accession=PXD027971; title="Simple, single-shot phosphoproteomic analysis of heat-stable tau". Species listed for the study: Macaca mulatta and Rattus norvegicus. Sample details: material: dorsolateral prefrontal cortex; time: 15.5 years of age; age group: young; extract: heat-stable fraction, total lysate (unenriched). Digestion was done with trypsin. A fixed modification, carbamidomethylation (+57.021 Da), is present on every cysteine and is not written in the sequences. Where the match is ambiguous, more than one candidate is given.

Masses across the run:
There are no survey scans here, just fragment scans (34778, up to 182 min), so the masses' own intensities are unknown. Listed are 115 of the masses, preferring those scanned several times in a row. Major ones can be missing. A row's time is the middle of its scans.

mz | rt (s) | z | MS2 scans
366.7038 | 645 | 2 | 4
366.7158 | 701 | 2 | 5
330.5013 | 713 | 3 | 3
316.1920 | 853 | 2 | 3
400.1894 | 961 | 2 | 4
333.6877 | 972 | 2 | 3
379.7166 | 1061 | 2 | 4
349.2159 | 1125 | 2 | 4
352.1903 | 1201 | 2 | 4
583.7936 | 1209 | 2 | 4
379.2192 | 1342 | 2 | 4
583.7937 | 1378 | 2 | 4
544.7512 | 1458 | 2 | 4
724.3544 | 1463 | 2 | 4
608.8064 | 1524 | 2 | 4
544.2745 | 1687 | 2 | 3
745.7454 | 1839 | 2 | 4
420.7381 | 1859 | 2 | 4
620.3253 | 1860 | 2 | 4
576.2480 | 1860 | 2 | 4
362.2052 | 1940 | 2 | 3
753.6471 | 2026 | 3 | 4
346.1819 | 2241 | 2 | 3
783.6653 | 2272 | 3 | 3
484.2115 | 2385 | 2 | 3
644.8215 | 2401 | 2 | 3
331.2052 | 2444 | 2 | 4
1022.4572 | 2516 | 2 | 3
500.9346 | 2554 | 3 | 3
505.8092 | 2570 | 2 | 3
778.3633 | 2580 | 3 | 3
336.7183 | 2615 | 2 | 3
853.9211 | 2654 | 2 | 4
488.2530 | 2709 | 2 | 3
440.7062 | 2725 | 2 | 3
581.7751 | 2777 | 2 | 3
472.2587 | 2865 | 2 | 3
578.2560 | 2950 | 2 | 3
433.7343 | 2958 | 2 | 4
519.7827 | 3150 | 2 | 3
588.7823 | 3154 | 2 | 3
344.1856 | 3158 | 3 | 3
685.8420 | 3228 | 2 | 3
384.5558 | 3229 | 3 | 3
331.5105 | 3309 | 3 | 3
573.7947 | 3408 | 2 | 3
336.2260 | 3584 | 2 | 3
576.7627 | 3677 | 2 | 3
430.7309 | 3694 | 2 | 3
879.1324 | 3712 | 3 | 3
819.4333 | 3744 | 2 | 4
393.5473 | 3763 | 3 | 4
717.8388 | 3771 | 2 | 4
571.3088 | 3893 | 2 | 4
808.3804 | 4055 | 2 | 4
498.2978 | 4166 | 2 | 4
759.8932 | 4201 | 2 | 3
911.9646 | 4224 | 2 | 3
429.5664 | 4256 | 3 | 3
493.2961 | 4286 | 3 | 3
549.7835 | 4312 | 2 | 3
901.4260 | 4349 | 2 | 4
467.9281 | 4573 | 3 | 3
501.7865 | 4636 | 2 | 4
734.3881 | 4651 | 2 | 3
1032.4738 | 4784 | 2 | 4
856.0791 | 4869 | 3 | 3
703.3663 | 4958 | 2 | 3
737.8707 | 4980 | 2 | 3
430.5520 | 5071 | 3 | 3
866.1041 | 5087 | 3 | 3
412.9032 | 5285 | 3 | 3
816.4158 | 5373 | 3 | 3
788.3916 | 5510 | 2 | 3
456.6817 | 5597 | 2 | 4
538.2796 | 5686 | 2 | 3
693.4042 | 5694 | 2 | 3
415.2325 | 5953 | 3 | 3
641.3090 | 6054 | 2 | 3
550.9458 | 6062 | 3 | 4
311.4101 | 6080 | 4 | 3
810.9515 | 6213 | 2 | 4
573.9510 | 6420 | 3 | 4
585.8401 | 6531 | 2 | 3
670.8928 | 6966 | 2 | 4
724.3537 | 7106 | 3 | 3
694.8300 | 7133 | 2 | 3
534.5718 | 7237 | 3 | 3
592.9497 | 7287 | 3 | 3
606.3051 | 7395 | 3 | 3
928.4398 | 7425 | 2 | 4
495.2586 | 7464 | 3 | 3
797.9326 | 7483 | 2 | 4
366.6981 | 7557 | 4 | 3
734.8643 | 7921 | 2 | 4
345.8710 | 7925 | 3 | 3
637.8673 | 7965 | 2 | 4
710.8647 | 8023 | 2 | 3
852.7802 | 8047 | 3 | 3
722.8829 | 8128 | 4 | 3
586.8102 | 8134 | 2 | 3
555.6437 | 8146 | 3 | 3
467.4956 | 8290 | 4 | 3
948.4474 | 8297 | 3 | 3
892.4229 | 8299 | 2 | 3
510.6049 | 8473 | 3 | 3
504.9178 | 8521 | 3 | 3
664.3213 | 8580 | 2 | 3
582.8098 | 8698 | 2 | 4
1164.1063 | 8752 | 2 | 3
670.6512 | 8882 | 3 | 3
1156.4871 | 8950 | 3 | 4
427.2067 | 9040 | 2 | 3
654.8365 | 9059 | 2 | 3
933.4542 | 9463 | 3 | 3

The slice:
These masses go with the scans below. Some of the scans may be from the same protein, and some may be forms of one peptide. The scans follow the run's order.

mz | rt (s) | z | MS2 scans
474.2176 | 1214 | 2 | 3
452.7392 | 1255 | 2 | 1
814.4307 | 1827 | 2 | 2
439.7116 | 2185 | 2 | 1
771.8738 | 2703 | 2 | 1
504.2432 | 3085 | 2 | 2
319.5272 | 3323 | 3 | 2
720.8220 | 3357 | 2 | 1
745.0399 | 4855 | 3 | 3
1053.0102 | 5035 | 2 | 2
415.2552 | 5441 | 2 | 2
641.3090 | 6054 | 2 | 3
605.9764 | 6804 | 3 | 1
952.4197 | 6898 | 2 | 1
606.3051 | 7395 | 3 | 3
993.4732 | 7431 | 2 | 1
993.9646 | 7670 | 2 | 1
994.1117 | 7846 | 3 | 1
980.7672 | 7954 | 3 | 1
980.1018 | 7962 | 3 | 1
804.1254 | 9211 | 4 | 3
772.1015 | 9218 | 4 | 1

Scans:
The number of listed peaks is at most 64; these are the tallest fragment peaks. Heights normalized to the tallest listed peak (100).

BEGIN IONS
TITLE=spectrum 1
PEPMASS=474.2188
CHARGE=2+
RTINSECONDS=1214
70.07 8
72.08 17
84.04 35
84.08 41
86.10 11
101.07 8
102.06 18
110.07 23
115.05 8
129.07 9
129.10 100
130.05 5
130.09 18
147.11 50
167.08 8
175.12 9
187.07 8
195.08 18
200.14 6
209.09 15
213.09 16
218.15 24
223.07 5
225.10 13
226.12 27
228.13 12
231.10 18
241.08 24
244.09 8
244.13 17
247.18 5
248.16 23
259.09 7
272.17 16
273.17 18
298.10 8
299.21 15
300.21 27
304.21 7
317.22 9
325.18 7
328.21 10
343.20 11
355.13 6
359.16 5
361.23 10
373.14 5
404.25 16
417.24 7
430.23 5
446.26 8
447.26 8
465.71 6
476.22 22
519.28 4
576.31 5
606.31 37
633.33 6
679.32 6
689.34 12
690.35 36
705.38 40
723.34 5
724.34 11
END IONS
Candidate sequences:
  EEGGEEVAK [99%]
Protein: Erythrocyte membrane protein band 4.1 like 3 (EPB41L3, A0A5F7ZP96)
Annotation:
y1: 147.11
y2: 218.15
y3: 317.22
y4: 446.26
y7: 689.34
b2: 259.09
b4: 373.14
y1-H2O: 129.10
y1-NH3: 130.09
y2-H2O: 200.14
y3-H2O: 299.21
b2-H2O: 241.08
b3-H2O: 298.10
b4-H2O: 355.13
a1: 102.06
a2: 231.10
internal EGG: 244.09
immonium V: 72.08
immonium E-H2O: 84.04
immonium K-NH3: 84.08

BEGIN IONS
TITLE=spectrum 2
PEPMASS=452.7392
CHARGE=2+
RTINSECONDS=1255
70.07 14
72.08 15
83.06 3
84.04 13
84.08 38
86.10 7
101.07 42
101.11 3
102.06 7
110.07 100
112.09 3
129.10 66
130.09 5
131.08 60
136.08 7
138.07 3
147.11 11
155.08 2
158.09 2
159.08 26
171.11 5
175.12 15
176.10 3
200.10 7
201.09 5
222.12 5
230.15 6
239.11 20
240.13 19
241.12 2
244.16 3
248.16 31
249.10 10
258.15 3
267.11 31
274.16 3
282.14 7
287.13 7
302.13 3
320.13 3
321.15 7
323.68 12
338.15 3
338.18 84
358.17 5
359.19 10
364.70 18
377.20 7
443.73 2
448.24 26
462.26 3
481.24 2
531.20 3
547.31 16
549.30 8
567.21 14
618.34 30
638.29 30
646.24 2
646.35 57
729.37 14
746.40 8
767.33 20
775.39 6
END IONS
Candidate sequences:
  SAQAVAETK [99%]
Protein: High mobility group nucleosome binding domain 5 (HMGN5, F7G387)
Annotation:
y1: 147.11
y2: 248.16
y3: 377.20
y4: 448.24
y5: 547.31
y5++: 274.16
y6: 618.34
y7: 746.40
b2: 159.08
b3: 287.13
b4: 358.17
y1-H2O: 129.10
y1-NH3: 130.09
y2-H2O: 230.15
y3-H2O: 359.19
y7-NH3: 729.37
y7-H2O++: 364.70
a2: 131.08
p-H2O++: 443.73
internal AET: 302.13
immonium V: 72.08
immonium E-H2O: 84.04
immonium K-NH3: 84.08
immonium Q: 101.07
immonium K: 101.11
immonium E: 102.06
Likely also present: HEANDYR/2 at m/z 452.70, with y1 175.12, b2 267.11, b3 338.15, y2 338.18, b5 567.21, y5 638.29, y6 767.33

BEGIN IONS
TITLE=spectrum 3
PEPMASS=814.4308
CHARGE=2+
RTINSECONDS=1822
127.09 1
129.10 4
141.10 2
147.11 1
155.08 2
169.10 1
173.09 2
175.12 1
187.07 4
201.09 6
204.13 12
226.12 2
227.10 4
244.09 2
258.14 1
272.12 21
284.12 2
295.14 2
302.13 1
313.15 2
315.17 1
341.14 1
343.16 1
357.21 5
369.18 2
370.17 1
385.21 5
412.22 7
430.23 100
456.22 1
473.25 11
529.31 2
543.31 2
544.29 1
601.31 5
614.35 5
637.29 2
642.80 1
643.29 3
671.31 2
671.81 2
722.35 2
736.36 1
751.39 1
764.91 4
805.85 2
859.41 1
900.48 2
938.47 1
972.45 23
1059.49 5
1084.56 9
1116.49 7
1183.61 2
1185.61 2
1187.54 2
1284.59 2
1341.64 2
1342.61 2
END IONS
Candidate sequences: unidentified

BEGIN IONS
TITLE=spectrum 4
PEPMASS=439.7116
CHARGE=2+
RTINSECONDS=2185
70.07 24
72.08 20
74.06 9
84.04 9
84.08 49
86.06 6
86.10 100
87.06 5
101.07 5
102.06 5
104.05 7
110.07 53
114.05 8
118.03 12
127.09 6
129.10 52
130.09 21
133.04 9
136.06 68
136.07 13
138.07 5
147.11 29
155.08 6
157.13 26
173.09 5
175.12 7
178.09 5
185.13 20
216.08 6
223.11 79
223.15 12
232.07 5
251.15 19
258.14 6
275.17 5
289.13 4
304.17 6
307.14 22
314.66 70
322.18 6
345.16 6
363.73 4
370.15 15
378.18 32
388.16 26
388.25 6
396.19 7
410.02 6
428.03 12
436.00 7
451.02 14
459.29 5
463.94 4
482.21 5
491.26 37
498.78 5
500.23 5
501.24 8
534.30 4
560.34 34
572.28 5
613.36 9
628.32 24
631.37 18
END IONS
Candidate sequences:
  SYHLACK [99%]
Protein: Protein kinase C and casein kinase substrate in neurons protein 1 (PACSIN1, G7MRS0)
Annotation:
y1: 147.11
y2: 307.14
y3: 378.18
y4: 491.26
y5: 628.32
y5++: 314.66
y6++: 396.19
b3: 388.16
b4: 501.24
b5: 572.28
y1-H2O: 129.10
y1-NH3: 130.09
y2-H2O: 289.13
b3-H2O: 370.15
a2: 223.11
internal LA-CO: 157.13
internal LA: 185.13
internal HL-CO: 223.15
internal AC: 232.07
internal HL: 251.15
internal HLA: 322.18
internal LAC: 345.16
internal HLAC: 482.21
immonium K-NH3: 84.08
immonium L/I: 86.10
immonium H: 110.07
immonium C(cam): 133.04
immonium Y: 136.07

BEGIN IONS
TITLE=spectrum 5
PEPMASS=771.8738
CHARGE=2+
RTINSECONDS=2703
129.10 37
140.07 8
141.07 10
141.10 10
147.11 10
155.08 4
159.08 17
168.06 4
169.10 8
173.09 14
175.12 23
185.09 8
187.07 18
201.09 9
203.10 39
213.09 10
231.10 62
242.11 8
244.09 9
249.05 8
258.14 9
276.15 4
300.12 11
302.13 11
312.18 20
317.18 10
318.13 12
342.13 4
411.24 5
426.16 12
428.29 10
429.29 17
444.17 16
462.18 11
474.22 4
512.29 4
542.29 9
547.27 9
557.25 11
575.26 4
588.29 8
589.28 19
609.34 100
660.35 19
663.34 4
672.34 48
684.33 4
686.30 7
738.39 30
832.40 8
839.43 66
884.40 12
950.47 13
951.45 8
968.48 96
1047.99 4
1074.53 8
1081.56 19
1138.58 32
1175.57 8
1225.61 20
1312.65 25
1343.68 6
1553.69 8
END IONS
Candidate sequences:
  TESSGIETEPTVHR [99%]
Protein: Erythrocyte membrane protein band 4.1 like 3 (EPB41L3, A0A5F7ZP96)
Annotation:
y1: 175.12
y2: 312.18
y3: 411.24
y4: 512.29
y5: 609.34
y6: 738.39
y7: 839.43
y8: 968.48
y9: 1081.56
y10: 1138.58
y11: 1225.61
y12: 1312.65
b2: 231.10
b3: 318.13
b5: 462.18
b6: 575.26
y8-H2O: 950.47
y8-NH3: 951.45
b2-H2O: 213.09
b3-H2O: 300.12
b5-H2O: 444.17
b6-H2O: 557.25
b7-H2O: 686.30
a2: 203.10
a6: 547.27
internal SGI: 258.14

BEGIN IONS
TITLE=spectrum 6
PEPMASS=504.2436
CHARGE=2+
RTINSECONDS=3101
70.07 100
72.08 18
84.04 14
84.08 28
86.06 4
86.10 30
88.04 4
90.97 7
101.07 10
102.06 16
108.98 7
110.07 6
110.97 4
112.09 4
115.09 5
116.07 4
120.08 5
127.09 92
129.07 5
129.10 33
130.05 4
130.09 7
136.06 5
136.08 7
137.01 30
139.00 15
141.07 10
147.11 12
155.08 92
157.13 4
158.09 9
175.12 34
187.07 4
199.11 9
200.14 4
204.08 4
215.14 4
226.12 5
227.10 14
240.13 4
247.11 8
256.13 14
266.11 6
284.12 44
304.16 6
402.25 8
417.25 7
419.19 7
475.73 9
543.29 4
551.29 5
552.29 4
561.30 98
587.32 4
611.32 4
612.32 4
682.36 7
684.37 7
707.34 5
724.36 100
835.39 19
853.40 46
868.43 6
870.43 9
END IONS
Candidate sequences:
  GPQ(deam)YGSLER [99%]
Protein: Protein kinase C and casein kinase substrate in neurons protein 1 (PACSIN1, G7MRS0)
Annotation:
y1: 175.12
y2: 304.16
y3: 417.25
y5: 561.30
y6: 724.36
y7: 853.40
y8++: 475.73
b2: 155.08
b3: 284.12
y1-NH3: 158.09
y5-H2O: 543.29
y6-NH3: 707.34
y7-H2O: 835.39
b3-H2O: 266.11
a2: 127.09
a3: 256.13
internal PQ(deam)-CO: 199.11
internal PQ(deam): 227.10
immonium P: 70.07
immonium E-H2O: 84.04
immonium L/I: 86.10
immonium E: 102.06
immonium R-NH3: 112.09
immonium Y: 136.08

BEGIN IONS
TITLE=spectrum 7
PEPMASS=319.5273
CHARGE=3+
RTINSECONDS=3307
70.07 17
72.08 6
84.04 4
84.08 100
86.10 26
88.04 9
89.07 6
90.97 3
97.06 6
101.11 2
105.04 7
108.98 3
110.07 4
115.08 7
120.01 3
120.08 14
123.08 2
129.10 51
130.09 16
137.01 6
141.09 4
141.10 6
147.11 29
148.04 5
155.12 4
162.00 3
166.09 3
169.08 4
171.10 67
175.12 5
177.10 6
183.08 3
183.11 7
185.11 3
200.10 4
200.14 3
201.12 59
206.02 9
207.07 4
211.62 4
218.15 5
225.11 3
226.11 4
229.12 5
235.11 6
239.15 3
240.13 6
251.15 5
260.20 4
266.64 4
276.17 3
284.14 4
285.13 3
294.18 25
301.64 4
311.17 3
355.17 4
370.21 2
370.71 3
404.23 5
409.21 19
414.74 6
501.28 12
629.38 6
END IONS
Candidate sequences:
  KAQKPWAK [99%]
Protein: Protein kinase C and casein kinase substrate in neurons protein 1 (PACSIN1, G7MRS0) (or a close relative)
Annotation:
y1: 147.11
y2: 218.15
y3: 404.23
y4: 501.28
y4++: 251.15
y5: 629.38
y7++: 414.74
b2: 200.14
b6++: 370.21
y1-H2O: 129.10
y1-NH3: 130.09
y2-NH3: 201.12
y6-NH3++: 370.71
b2-NH3: 183.11
b3-NH3: 311.17
a1: 101.11
internal PWA: 355.17
immonium P: 70.07
immonium Q-NH3: 84.04
immonium K-NH3: 84.08

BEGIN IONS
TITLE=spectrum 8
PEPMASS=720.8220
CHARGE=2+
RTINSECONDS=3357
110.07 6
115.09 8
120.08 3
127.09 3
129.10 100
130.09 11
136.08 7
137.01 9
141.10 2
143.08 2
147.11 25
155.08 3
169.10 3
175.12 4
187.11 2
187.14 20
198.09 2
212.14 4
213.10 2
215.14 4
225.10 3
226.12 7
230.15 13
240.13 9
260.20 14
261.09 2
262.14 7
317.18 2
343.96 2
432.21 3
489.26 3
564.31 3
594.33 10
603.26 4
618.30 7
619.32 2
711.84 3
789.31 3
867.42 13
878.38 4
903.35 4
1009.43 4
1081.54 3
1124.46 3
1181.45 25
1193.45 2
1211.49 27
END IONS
Candidate sequences:
  TKSDMMEENIDK [99%]
Protein: High mobility group nucleosome binding domain 5 (HMGN5, F7G387)
Annotation:
y1: 147.11
y2: 262.14
y4: 489.26
y5: 618.30
y7: 878.38
y8: 1009.43
y9: 1124.46
y10: 1211.49
b2: 230.15
b3: 317.18
b4: 432.21
y1-H2O: 129.10
y1-NH3: 130.09
b2-H2O: 212.14

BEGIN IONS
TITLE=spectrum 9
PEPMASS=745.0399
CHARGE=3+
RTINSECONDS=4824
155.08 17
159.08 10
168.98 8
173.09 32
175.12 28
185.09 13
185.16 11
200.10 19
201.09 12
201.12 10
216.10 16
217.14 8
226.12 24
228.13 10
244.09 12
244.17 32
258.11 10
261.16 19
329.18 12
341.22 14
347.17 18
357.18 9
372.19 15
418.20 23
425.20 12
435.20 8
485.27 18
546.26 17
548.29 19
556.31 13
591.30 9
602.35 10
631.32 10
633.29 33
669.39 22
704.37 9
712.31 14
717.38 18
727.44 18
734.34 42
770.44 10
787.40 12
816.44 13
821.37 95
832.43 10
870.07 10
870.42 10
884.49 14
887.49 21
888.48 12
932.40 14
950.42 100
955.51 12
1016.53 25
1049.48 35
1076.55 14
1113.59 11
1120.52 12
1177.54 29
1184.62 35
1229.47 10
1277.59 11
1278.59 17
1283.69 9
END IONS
Candidate sequences:
  KAEGVALTNATGAVESTSQAGDR [99%]
Protein: Protein kinase C and casein kinase substrate in neurons protein 1 (PACSIN1, G7MRS0)
Annotation:
y1: 175.12
y3: 347.17
y4: 418.20
y5: 546.26
y6: 633.29
y7: 734.34
y8: 821.37
y9: 950.42
y10: 1049.48
y11: 1120.52
y12: 1177.54
y13: 1278.59
b3: 329.18
b5: 485.27
b6: 556.31
b7: 669.39
b8: 770.44
b9: 884.49
b10: 955.51
b12: 1113.59
b13: 1184.62
b14: 1283.69
y9-H2O: 932.40
b4-NH3++: 185.09
b12-H2O++: 548.29
internal AT-H2O: 155.08
internal TG: 159.08
internal AT: 173.09
internal QA: 200.10
internal AE: 201.09
internal TN: 216.10
internal GVA: 228.13
internal AGD: 244.09
internal AEG: 258.11
internal GVAL: 341.22
internal AEGV: 357.18

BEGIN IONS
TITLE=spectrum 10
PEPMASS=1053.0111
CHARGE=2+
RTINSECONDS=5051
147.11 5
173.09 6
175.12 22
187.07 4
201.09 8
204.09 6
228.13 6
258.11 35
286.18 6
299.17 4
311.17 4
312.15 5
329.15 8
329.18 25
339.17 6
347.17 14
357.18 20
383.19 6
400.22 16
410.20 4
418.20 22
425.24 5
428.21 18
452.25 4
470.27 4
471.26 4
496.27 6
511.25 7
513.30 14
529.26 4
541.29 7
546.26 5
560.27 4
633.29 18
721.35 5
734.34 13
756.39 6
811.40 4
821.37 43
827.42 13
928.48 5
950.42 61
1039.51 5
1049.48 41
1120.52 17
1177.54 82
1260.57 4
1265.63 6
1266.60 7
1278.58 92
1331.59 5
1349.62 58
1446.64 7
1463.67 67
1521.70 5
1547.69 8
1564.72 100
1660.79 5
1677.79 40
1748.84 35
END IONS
Relative to scan 9, the neutral mass is about 128.09 Da lighter. Shared peaks include scan 9's y6, y7, y8, y9, y10, y11, y12 and y13. Moved by the same mass: that scan's b3 to 201.09 (b2 here), b5 to 357.18 (b4 here), b6 to 428.21 (b5 here), b7 to 541.29 (b6 here), b9 to 756.39 (b8 here).
Candidate sequences:
  AEGVALTNATGAVESTSQAGDR [99%]
Protein: Protein kinase C and casein kinase substrate in neurons protein 1 (PACSIN1, G7MRS0)
Annotation:
y1: 175.12
y3: 347.17
y4: 418.20
y5: 546.26
y6: 633.29
y7: 734.34
y8: 821.37
y9: 950.42
y10: 1049.48
y11: 1120.52
y12: 1177.54
y13: 1278.58
y14: 1349.62
y15: 1463.67
y16: 1564.72
y17: 1677.79
y18: 1748.84
b2: 201.09
b3: 258.11
b4: 357.18
b5: 428.21
b6: 541.29
b8: 756.39
b9: 827.42
b10: 928.48
y13-H2O: 1260.57
y15-NH3: 1446.64
y16-NH3: 1547.69
y17-NH3: 1660.79
b4-H2O: 339.17
b5-H2O: 410.20
b12-NH3: 1039.51
a2: 173.09
a4: 329.18
a5: 400.22
a6: 513.30
internal EG: 187.07
internal GVA: 228.13
internal ALT: 286.18

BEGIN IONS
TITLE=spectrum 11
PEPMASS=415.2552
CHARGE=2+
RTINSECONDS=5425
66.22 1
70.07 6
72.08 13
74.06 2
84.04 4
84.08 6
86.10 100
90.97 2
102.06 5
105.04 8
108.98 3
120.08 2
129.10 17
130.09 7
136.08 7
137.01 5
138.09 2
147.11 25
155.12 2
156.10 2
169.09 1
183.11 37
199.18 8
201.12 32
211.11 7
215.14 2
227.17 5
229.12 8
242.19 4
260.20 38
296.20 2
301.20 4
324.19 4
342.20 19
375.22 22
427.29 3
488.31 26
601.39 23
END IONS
Candidate sequences:
  EVLLDIK [85%]
Protein: Protein kinase C and casein kinase substrate in neurons protein 1 (PACSIN1, G7MRS0) (or a close relative)
Annotation:
y1: 147.11
y2: 260.20
y3: 375.22
y4: 488.31
y5: 601.39
y5++: 301.20
b2: 229.12
b3: 342.20
y1-H2O: 129.10
y1-NH3: 130.09
y2-H2O: 242.19
b2-H2O: 211.11
b3-H2O: 324.19
a1: 102.06
a2: 201.12
internal LL-CO: 199.18
internal LL: 227.17
immonium V: 72.08
immonium E-H2O: 84.04
immonium K-NH3: 84.08
immonium L/I: 86.10

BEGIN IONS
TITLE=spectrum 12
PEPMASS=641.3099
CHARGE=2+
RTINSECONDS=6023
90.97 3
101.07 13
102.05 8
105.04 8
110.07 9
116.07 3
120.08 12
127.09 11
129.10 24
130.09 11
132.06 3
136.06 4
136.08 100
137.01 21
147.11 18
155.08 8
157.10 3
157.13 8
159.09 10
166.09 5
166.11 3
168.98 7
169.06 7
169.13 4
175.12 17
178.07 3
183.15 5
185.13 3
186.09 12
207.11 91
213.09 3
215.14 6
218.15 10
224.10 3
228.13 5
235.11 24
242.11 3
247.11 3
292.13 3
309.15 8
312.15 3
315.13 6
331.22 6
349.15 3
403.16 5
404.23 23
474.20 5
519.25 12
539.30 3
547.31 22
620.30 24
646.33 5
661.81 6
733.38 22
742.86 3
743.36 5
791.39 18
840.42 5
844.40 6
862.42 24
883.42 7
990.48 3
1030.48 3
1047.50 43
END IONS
Candidate sequences:
  AYGQQ(deam)LTDWAK [98%]
Protein: Protein kinase C and casein kinase substrate in neurons protein 1 (PACSIN1, G7MRS0)
Annotation:
y1: 147.11
y2: 218.15
y3: 404.23
y4: 519.25
y5: 620.30
y6: 733.38
y7: 862.42
y8: 990.48
y9: 1047.50
b2: 235.11
b3: 292.13
y1-H2O: 129.10
y1-NH3: 130.09
y7-H2O: 844.40
y9-NH3: 1030.48
b4-NH3: 403.16
a2: 207.11
internal GQ: 186.09
internal LT: 215.14
internal GQQ(deam): 315.13
internal YGQ: 349.15
internal TDWA: 474.20
immonium Q: 101.07
immonium Y: 136.08
immonium W: 159.09

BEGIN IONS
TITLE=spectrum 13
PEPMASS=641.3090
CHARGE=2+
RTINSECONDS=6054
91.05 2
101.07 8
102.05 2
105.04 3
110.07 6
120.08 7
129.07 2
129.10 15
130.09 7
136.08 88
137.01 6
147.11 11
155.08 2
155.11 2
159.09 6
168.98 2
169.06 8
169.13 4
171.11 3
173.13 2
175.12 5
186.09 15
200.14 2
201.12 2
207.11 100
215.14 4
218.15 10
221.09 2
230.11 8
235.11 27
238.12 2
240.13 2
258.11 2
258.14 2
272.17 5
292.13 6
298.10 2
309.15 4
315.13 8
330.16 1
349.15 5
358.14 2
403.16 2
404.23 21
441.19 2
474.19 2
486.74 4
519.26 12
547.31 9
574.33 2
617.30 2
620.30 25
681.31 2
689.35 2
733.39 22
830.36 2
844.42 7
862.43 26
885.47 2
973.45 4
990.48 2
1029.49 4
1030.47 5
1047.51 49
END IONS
The same precursor as scan 12. Recurring here: that scan's y2, y3, y4, y5, y6, y7, y8 and y9.
Candidate sequences:
  AYGQQ(deam)LTDWAK [99%]
Protein: Protein kinase C and casein kinase substrate in neurons protein 1 (PACSIN1, G7MRS0)
Annotation:
y1: 147.11
y2: 218.15
y3: 404.23
y4: 519.26
y5: 620.30
y6: 733.39
y7: 862.43
y8: 990.48
y9: 1047.51
b2: 235.11
b3: 292.13
y1-H2O: 129.10
y1-NH3: 130.09
y2-H2O: 200.14
y2-NH3: 201.12
y7-H2O: 844.42
y8-NH3: 973.45
y8-H2O++: 486.74
y9-H2O: 1029.49
y9-NH3: 1030.47
b4-NH3: 403.16
a2: 207.11
internal GQ: 186.09
internal LT: 215.14
internal YG: 221.09
internal QQ(deam)-CO: 230.11
internal QQ(deam): 258.11
internal GQQ(deam): 315.13
internal LTD: 330.16
internal YGQ: 349.15
internal TDWA: 474.19
immonium Q: 101.07
immonium Y: 136.08
immonium W: 159.09

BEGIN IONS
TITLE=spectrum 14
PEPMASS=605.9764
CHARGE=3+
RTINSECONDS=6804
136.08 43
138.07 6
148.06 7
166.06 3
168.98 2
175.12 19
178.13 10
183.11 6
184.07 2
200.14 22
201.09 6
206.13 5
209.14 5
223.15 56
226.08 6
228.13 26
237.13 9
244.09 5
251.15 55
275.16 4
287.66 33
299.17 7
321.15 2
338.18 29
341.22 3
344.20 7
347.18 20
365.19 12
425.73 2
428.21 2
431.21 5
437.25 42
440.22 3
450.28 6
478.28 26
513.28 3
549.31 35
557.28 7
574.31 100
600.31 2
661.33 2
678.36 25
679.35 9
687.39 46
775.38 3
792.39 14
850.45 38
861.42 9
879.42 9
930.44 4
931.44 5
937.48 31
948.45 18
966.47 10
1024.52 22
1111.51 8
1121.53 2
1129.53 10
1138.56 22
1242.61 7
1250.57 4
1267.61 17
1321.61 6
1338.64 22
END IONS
Candidate sequences:
  HLNLAENSSYIHVYR [99%]
Protein: Protein kinase C and casein kinase substrate in neurons protein 1 (PACSIN1, G7MRS0)
Annotation:
y1: 175.12
y2: 338.18
y3: 437.25
y4: 574.31
y4++: 287.66
y5: 687.39
y5++: 344.20
y6: 850.45
y6++: 425.73
y7: 937.48
y8: 1024.52
y9: 1138.56
y10: 1267.61
y11: 1338.64
b2: 251.15
b3: 365.19
b4: 478.28
b5: 549.31
b5++: 275.16
b6: 678.36
b7: 792.39
b8: 879.42
b8++: 440.22
b9: 966.47
b10: 1129.53
b11: 1242.61
y2-NH3: 321.15
y4-NH3: 557.28
y9-NH3: 1121.53
y10-NH3: 1250.57
y11-NH3: 1321.61
b3-H2O: 347.18
b6-NH3: 661.33
b7-NH3: 775.38
b8-H2O: 861.42
b8-H2O++: 431.21
b9-H2O: 948.45
b10-H2O: 1111.51
a2: 223.15
a4: 450.28
internal LN-CO: 200.14
internal AE: 201.09
internal HV-CO: 209.14
internal EN-H2O: 226.08
internal LN: 228.13
internal HV: 237.13
internal EN: 244.09
internal NLA: 299.17
internal LNL: 341.22
internal NLAE: 428.21
immonium Y: 136.08

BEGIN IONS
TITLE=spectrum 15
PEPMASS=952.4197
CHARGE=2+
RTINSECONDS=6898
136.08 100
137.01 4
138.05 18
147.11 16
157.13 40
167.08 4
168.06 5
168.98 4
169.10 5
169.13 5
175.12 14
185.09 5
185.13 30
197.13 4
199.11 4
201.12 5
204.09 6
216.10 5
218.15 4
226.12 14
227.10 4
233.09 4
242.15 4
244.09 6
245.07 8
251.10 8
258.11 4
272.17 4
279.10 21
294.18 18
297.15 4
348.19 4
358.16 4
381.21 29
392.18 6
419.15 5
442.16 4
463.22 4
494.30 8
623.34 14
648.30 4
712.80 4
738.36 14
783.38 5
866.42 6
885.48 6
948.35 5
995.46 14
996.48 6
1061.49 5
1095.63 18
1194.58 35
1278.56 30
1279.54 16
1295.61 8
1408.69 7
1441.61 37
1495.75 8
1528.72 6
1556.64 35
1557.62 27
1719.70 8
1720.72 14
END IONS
Candidate sequences:
  ALYDYDGQ(-nh3)EQDELSFK [70%]
Protein: Protein kinase C and casein kinase substrate in neurons protein 1 (PACSIN1, G7MRS0), if the peptide is right
Annotation:
y1: 147.11
y2: 294.18
y3: 381.21
y4: 494.30
y5: 623.34
y6: 738.36
y7: 866.42
y8: 995.46
y11: 1278.56
y12: 1441.61
y13: 1556.64
y14: 1719.70
b2: 185.13
b3: 348.19
b4: 463.22
y12-NH3++: 712.80
a2: 157.13
internal LS: 201.12
internal QD-CO: 216.10
internal QD: 244.09
internal DE: 245.07
internal YD-CO: 251.10
internal EQ: 258.11
internal YD: 279.10
internal DEL: 358.16
internal LYD: 392.18
internal YDY: 442.16
immonium Y: 136.08

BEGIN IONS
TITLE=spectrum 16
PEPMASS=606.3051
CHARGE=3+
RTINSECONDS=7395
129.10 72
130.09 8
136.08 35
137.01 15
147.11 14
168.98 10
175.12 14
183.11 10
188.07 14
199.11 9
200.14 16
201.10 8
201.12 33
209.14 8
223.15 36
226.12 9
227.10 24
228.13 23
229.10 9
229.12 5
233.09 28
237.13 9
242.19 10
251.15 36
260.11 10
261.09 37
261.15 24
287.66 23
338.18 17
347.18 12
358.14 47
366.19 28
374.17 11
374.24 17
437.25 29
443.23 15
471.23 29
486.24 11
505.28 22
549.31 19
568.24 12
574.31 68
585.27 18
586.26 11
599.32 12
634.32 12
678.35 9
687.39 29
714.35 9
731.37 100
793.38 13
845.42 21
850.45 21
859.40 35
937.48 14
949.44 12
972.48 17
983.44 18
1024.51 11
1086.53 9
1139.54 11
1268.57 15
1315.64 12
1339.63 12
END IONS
Compared with scan 14, this peptide measures about 0.99 Da heavier. Recurring here: scan 14's y2, y3, y4, y4++, y5, y6, y7 and y8. Moved by the same mass: that scan's b7 to 793.38, y9 to 1139.54, y10 to 1268.57, y11 to 1339.63.
Candidate sequences:
  HLNLAEN(deam)SSYIHVYR [99%]
Protein: Protein kinase C and casein kinase substrate in neurons protein 1 (PACSIN1, G7MRS0)
Annotation:
y1: 175.12
y2: 338.18
y3: 437.25
y4: 574.31
y4++: 287.66
y5: 687.39
y6: 850.45
y7: 937.48
y8: 1024.51
y9: 1139.54
y10: 1268.57
y11: 1339.63
b2: 251.15
b5: 549.31
b6: 678.35
b7: 793.38
b3-H2O: 347.18
b9-H2O: 949.44
a2: 223.15
internal LN-CO: 200.14
internal HV-CO: 209.14
internal LN: 228.13
internal HV: 237.13
immonium Y: 136.08

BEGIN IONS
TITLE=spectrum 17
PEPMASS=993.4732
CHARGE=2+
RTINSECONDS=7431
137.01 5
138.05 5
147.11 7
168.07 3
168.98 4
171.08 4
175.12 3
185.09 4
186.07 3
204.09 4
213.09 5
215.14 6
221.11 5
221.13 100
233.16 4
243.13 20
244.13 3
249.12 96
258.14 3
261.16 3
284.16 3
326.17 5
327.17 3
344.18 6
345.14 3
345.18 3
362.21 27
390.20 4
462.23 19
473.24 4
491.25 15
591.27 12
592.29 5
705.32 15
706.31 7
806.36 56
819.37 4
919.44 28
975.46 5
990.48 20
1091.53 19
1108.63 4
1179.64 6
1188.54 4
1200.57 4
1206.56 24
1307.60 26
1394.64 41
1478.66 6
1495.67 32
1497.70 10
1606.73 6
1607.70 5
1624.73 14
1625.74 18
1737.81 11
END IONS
Candidate sequences:
  TFLETSTDTAITNEWEK [99%]
Protein: Erythrocyte membrane protein band 4.1 like 3 (EPB41L3, A0A5F7ZP96)
Annotation:
y1: 147.11
y3: 462.23
y4: 591.27
y5: 705.32
y6: 806.36
y7: 919.44
y8: 990.48
y9: 1091.53
y10: 1206.56
y11: 1307.60
y12: 1394.64
y13: 1495.67
y14: 1624.73
y15: 1737.81
b2: 249.12
b3: 362.21
b4: 491.25
y2-H2O: 258.14
y10-H2O: 1188.54
y13-NH3: 1478.66
y14-NH3: 1607.70
b4-H2O: 473.24
a2: 221.13
internal IT: 215.14
internal FL-CO: 233.16
internal LE: 243.13
internal FL: 261.16
internal TNE: 345.14
internal FLE: 390.20
y14 isotope: 1625.74

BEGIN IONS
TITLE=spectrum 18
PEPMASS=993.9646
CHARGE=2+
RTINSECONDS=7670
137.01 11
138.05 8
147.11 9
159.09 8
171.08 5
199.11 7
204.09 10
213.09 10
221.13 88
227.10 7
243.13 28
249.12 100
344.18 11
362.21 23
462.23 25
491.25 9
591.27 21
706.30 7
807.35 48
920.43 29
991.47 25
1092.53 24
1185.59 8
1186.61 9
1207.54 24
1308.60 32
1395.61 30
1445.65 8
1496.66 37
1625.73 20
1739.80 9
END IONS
Relative to scan 17, this peptide measures about 0.98 Da heavier. The peaks in common include scan 17's b2, b3, b4, y1, y3 and y4. Moved by the same mass: scan 17's y5 to 706.30, y6 to 807.35, y7 to 920.43, y8 to 991.47, y9 to 1092.53.
Candidate sequences:
  TFLETSTDTAITN(deam)EWEK [99%]
Protein: Erythrocyte membrane protein band 4.1 like 3 (EPB41L3, A0A5F7ZP96)
Annotation:
y1: 147.11
y3: 462.23
y4: 591.27
y5: 706.30
y6: 807.35
y7: 920.43
y8: 991.47
y9: 1092.53
y10: 1207.54
y11: 1308.60
y12: 1395.61
y13: 1496.66
y14: 1625.73
b2: 249.12
b3: 362.21
b4: 491.25
a2: 221.13
internal LE: 243.13
internal LET: 344.18
immonium W: 159.09

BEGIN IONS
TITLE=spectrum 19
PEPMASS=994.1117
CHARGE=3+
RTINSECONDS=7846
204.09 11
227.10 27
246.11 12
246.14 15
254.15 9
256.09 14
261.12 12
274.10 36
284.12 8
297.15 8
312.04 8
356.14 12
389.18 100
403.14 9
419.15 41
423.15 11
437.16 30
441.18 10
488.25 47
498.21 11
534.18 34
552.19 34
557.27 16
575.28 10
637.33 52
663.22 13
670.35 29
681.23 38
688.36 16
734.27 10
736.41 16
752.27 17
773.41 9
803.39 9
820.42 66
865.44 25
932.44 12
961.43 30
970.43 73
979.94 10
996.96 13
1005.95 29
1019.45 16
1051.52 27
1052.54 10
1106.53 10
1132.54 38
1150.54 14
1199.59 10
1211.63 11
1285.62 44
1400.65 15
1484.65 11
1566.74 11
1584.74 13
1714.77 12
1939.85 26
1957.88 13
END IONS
Candidate sequences:
  (ac)-SGSYDEASLAPEETTDSFWEVGNYKR [90%]
Protein: Protein kinase C and casein kinase substrate in neurons protein 1 (PACSIN1, G7MRS0)
Annotation:
y5: 637.33
y6: 736.41
y7: 865.44
y8: 1051.52
y10: 1285.62
y11: 1400.65
y16: 1957.88
y20++: 1150.54
b3: 274.10
b4: 437.16
b5: 552.19
b6: 681.23
b7: 752.27
y12-NH3: 1484.65
y13-H2O: 1584.74
y14-NH3: 1714.77
y16-H2O: 1939.85
y16-H2O++: 970.43
y17-H2O++: 1005.95
y19-NH3++: 1106.53
b3-H2O: 256.09
b4-H2O: 419.15
b5-H2O: 534.18
b6-H2O: 663.22
b7-H2O: 734.27
a3: 246.11
internal PE: 227.10
internal PEE: 356.14
internal DEAS: 403.14
internal GSYD: 423.15

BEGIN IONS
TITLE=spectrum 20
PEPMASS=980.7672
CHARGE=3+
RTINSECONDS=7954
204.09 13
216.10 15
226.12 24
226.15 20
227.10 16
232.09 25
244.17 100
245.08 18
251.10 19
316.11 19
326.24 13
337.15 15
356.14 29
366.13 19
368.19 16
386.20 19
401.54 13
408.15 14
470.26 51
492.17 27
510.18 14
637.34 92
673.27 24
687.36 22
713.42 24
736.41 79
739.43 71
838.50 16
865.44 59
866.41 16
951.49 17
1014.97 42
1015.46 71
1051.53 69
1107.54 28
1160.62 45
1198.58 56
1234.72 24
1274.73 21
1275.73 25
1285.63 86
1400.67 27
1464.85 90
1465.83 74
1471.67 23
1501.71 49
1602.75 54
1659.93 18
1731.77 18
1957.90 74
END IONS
Candidate sequences:
  SGSYDEASLAPEETTDSFWEVGNYKR via the M+2 peak [90%]
Protein: Protein kinase C and casein kinase substrate in neurons protein 1 (PACSIN1, G7MRS0)
Annotation:
y5: 637.34
y6: 736.41
y7: 865.44
y8: 1051.53
y10: 1285.63
y11: 1400.67
y12: 1501.71
y13: 1602.75
y14: 1731.77
y14++: 866.41
y16: 1957.90
y17++: 1014.97
b3: 232.09
b5: 510.18
b5-H2O: 492.17
internal PE: 227.10
internal DE: 245.08
internal SY: 251.10
internal DEA: 316.11
internal PEE: 356.14
internal PEETTD: 673.27
y17++ isotope: 1015.46

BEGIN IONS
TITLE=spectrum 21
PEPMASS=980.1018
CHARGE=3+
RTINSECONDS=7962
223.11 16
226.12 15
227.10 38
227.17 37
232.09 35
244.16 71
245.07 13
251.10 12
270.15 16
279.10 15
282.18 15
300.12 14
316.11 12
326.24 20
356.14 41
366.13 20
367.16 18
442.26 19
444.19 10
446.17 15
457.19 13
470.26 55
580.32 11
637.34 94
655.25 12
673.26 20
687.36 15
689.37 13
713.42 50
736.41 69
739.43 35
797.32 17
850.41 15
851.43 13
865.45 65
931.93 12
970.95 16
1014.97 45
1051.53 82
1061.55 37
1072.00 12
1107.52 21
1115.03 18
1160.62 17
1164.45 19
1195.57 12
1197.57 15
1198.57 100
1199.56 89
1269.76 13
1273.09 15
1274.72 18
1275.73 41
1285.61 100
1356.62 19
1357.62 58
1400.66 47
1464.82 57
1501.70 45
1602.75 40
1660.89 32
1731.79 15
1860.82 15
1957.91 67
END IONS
Against scan 19, this peptide measures about 42.03 Da lighter. Shared peaks include that scan's y5, y6, y7, y8, y10, y11 and y16.
Candidate sequences:
  SGSYDEASLAPEETTDSFWEVGNYKR [99%]
Protein: Protein kinase C and casein kinase substrate in neurons protein 1 (PACSIN1, G7MRS0)
Annotation:
y4: 580.32
y5: 637.34
y6: 736.41
y7: 865.45
y8: 1051.53
y10: 1285.61
y11: 1400.66
y12: 1501.70
y13: 1602.75
y14: 1731.79
y15: 1860.82
y16: 1957.91
y17++: 1014.97
y19++: 1115.03
b3: 232.09
y16-NH3++: 970.95
internal LAP: 282.18
internal DEA: 316.11
internal PEE: 356.14
internal SYD: 366.13
internal PEET: 457.19
internal PEETTD: 673.26

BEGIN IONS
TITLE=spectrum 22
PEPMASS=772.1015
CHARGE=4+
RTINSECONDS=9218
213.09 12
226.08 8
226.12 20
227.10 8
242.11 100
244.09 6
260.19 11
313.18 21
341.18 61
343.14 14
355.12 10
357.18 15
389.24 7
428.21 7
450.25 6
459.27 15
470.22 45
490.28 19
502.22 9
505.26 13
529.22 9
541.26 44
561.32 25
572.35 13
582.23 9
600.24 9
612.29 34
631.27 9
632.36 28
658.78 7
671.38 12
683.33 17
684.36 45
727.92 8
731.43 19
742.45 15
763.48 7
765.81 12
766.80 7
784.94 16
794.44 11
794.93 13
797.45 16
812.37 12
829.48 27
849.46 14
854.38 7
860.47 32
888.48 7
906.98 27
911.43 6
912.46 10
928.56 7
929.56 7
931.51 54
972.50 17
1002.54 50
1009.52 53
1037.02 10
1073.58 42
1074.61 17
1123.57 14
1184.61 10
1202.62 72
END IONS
Candidate sequences:
  STSGPGMPMNWPQFEEWNPDLPHTTTK [60%]
Protein: Protein kinase C and casein kinase substrate in neurons protein 1 (PACSIN1, G7MRS0), if the peptide is right
Annotation:
y4: 450.25
y6: 684.36
y7: 797.45
y8: 912.46
y9: 1009.52
y9++: 505.26
y10: 1123.57
b7-H2O: 600.24

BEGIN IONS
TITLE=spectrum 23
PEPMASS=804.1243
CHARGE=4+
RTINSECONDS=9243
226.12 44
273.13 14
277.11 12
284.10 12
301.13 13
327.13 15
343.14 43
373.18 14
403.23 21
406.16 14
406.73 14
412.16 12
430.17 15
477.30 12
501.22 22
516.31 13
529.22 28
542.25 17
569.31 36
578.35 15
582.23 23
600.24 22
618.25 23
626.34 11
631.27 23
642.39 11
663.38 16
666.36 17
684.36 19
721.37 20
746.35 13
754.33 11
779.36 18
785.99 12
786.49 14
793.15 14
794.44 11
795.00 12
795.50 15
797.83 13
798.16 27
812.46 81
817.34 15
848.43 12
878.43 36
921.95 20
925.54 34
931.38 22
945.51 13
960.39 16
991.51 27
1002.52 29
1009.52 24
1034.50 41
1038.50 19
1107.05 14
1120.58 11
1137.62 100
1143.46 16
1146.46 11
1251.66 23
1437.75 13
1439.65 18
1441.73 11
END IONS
Candidate sequences:
  STSGPGMPMNWPQFEEWNPDLPHTTTKK [90%]
Protein: Protein kinase C and casein kinase substrate in neurons protein 1 (PACSIN1, G7MRS0)
Annotation:
y4: 477.30
y5: 578.35
y7: 812.46
y7++: 406.73
y8: 925.54
y10: 1137.62
y10++: 569.31
y11: 1251.66
y11++: 626.34
y12: 1437.75
y14++: 848.43
y15++: 921.95
y17++: 1034.50
b7: 618.25
b10: 960.39
b11: 1146.46
y7-H2O: 794.44
y10-NH3: 1120.58
b7-H2O: 600.24
internal NPD: 327.13
internal PMN: 343.14
internal PQF: 373.18
internal FEE: 406.16
internal EWN-H2O: 412.16
internal EWN: 430.17
internal PMNW: 529.22
internal PQFEE: 631.27
internal PHTTTK: 666.36
internal PMNWPQ: 754.33
internal PQFEEW: 817.34

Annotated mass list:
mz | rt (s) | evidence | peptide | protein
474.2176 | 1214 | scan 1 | EEGGEEVAK | EPB41L3
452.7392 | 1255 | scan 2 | SAQAVAETK | HMGN5
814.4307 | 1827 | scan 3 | unassigned | -
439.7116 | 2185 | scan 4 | SYHLACK | PACSIN1
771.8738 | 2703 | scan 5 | TESSGIETEPTVHR | EPB41L3
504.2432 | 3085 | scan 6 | GPQ(deam)YGSLER | PACSIN1
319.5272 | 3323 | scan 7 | KAQKPWAK | PACSIN1 (or a close relative)
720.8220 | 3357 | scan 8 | TKSDMMEENIDK | HMGN5
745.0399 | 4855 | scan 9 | KAEGVALTNATGAVESTSQAGDR | PACSIN1
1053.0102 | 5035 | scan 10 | AEGVALTNATGAVESTSQAGDR | PACSIN1
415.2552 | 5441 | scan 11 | EVLLDIK | PACSIN1 (or a close relative)
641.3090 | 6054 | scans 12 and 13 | AYGQQ(deam)LTDWAK | PACSIN1
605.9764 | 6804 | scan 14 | HLNLAENSSYIHVYR | PACSIN1
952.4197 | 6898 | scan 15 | ALYDYDGQ(-nh3)EQDELSFK (uncertain) | PACSIN1, if the peptide is right
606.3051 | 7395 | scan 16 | HLNLAEN(deam)SSYIHVYR | PACSIN1
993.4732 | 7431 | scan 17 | TFLETSTDTAITNEWEK | EPB41L3
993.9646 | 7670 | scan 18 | TFLETSTDTAITN(deam)EWEK | EPB41L3
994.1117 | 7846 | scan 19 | (ac)-SGSYDEASLAPEETTDSFWEVGNYKR | PACSIN1
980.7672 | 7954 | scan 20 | SGSYDEASLAPEETTDSFWEVGNYKR via the M+2 peak | PACSIN1
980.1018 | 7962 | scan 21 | SGSYDEASLAPEETTDSFWEVGNYKR | PACSIN1
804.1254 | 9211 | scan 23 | STSGPGMPMNWPQFEEWNPDLPHTTTKK | PACSIN1
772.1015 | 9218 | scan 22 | STSGPGMPMNWPQFEEWNPDLPHTTTK (uncertain) | PACSIN1, if the peptide is right

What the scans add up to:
- Scans 1, 5, 17 and 18: 3 peptides of Erythrocyte membrane protein band 4.1 like 3 (EPB41L3, A0A5F7ZP96). These scans cover residues 904-920, 1295-1308 and 1368-1376 of its 1552 residues.
- Scans 2 and 8: 2 peptides of High mobility group nucleosome binding domain 5 (HMGN5, F7G387). These scans cover residues 47-67 of its 289 residues.
- Scans 4, 6, 7, 9, 10, 11, 12, 13, 14, 16, 19, 20, 21 and 23: 10 peptides of Protein kinase C and casein kinase substrate in neurons protein 1 (PACSIN1, G7MRS0). These scans cover residues 2-27, 55-65, 74-82, 141-148, 159-165, 247-253, 255-269, 289-316 and 322-344 of its 444 residues. 2 of the peptides could also come from a close relative. Scans 15 and 22 may belong here too.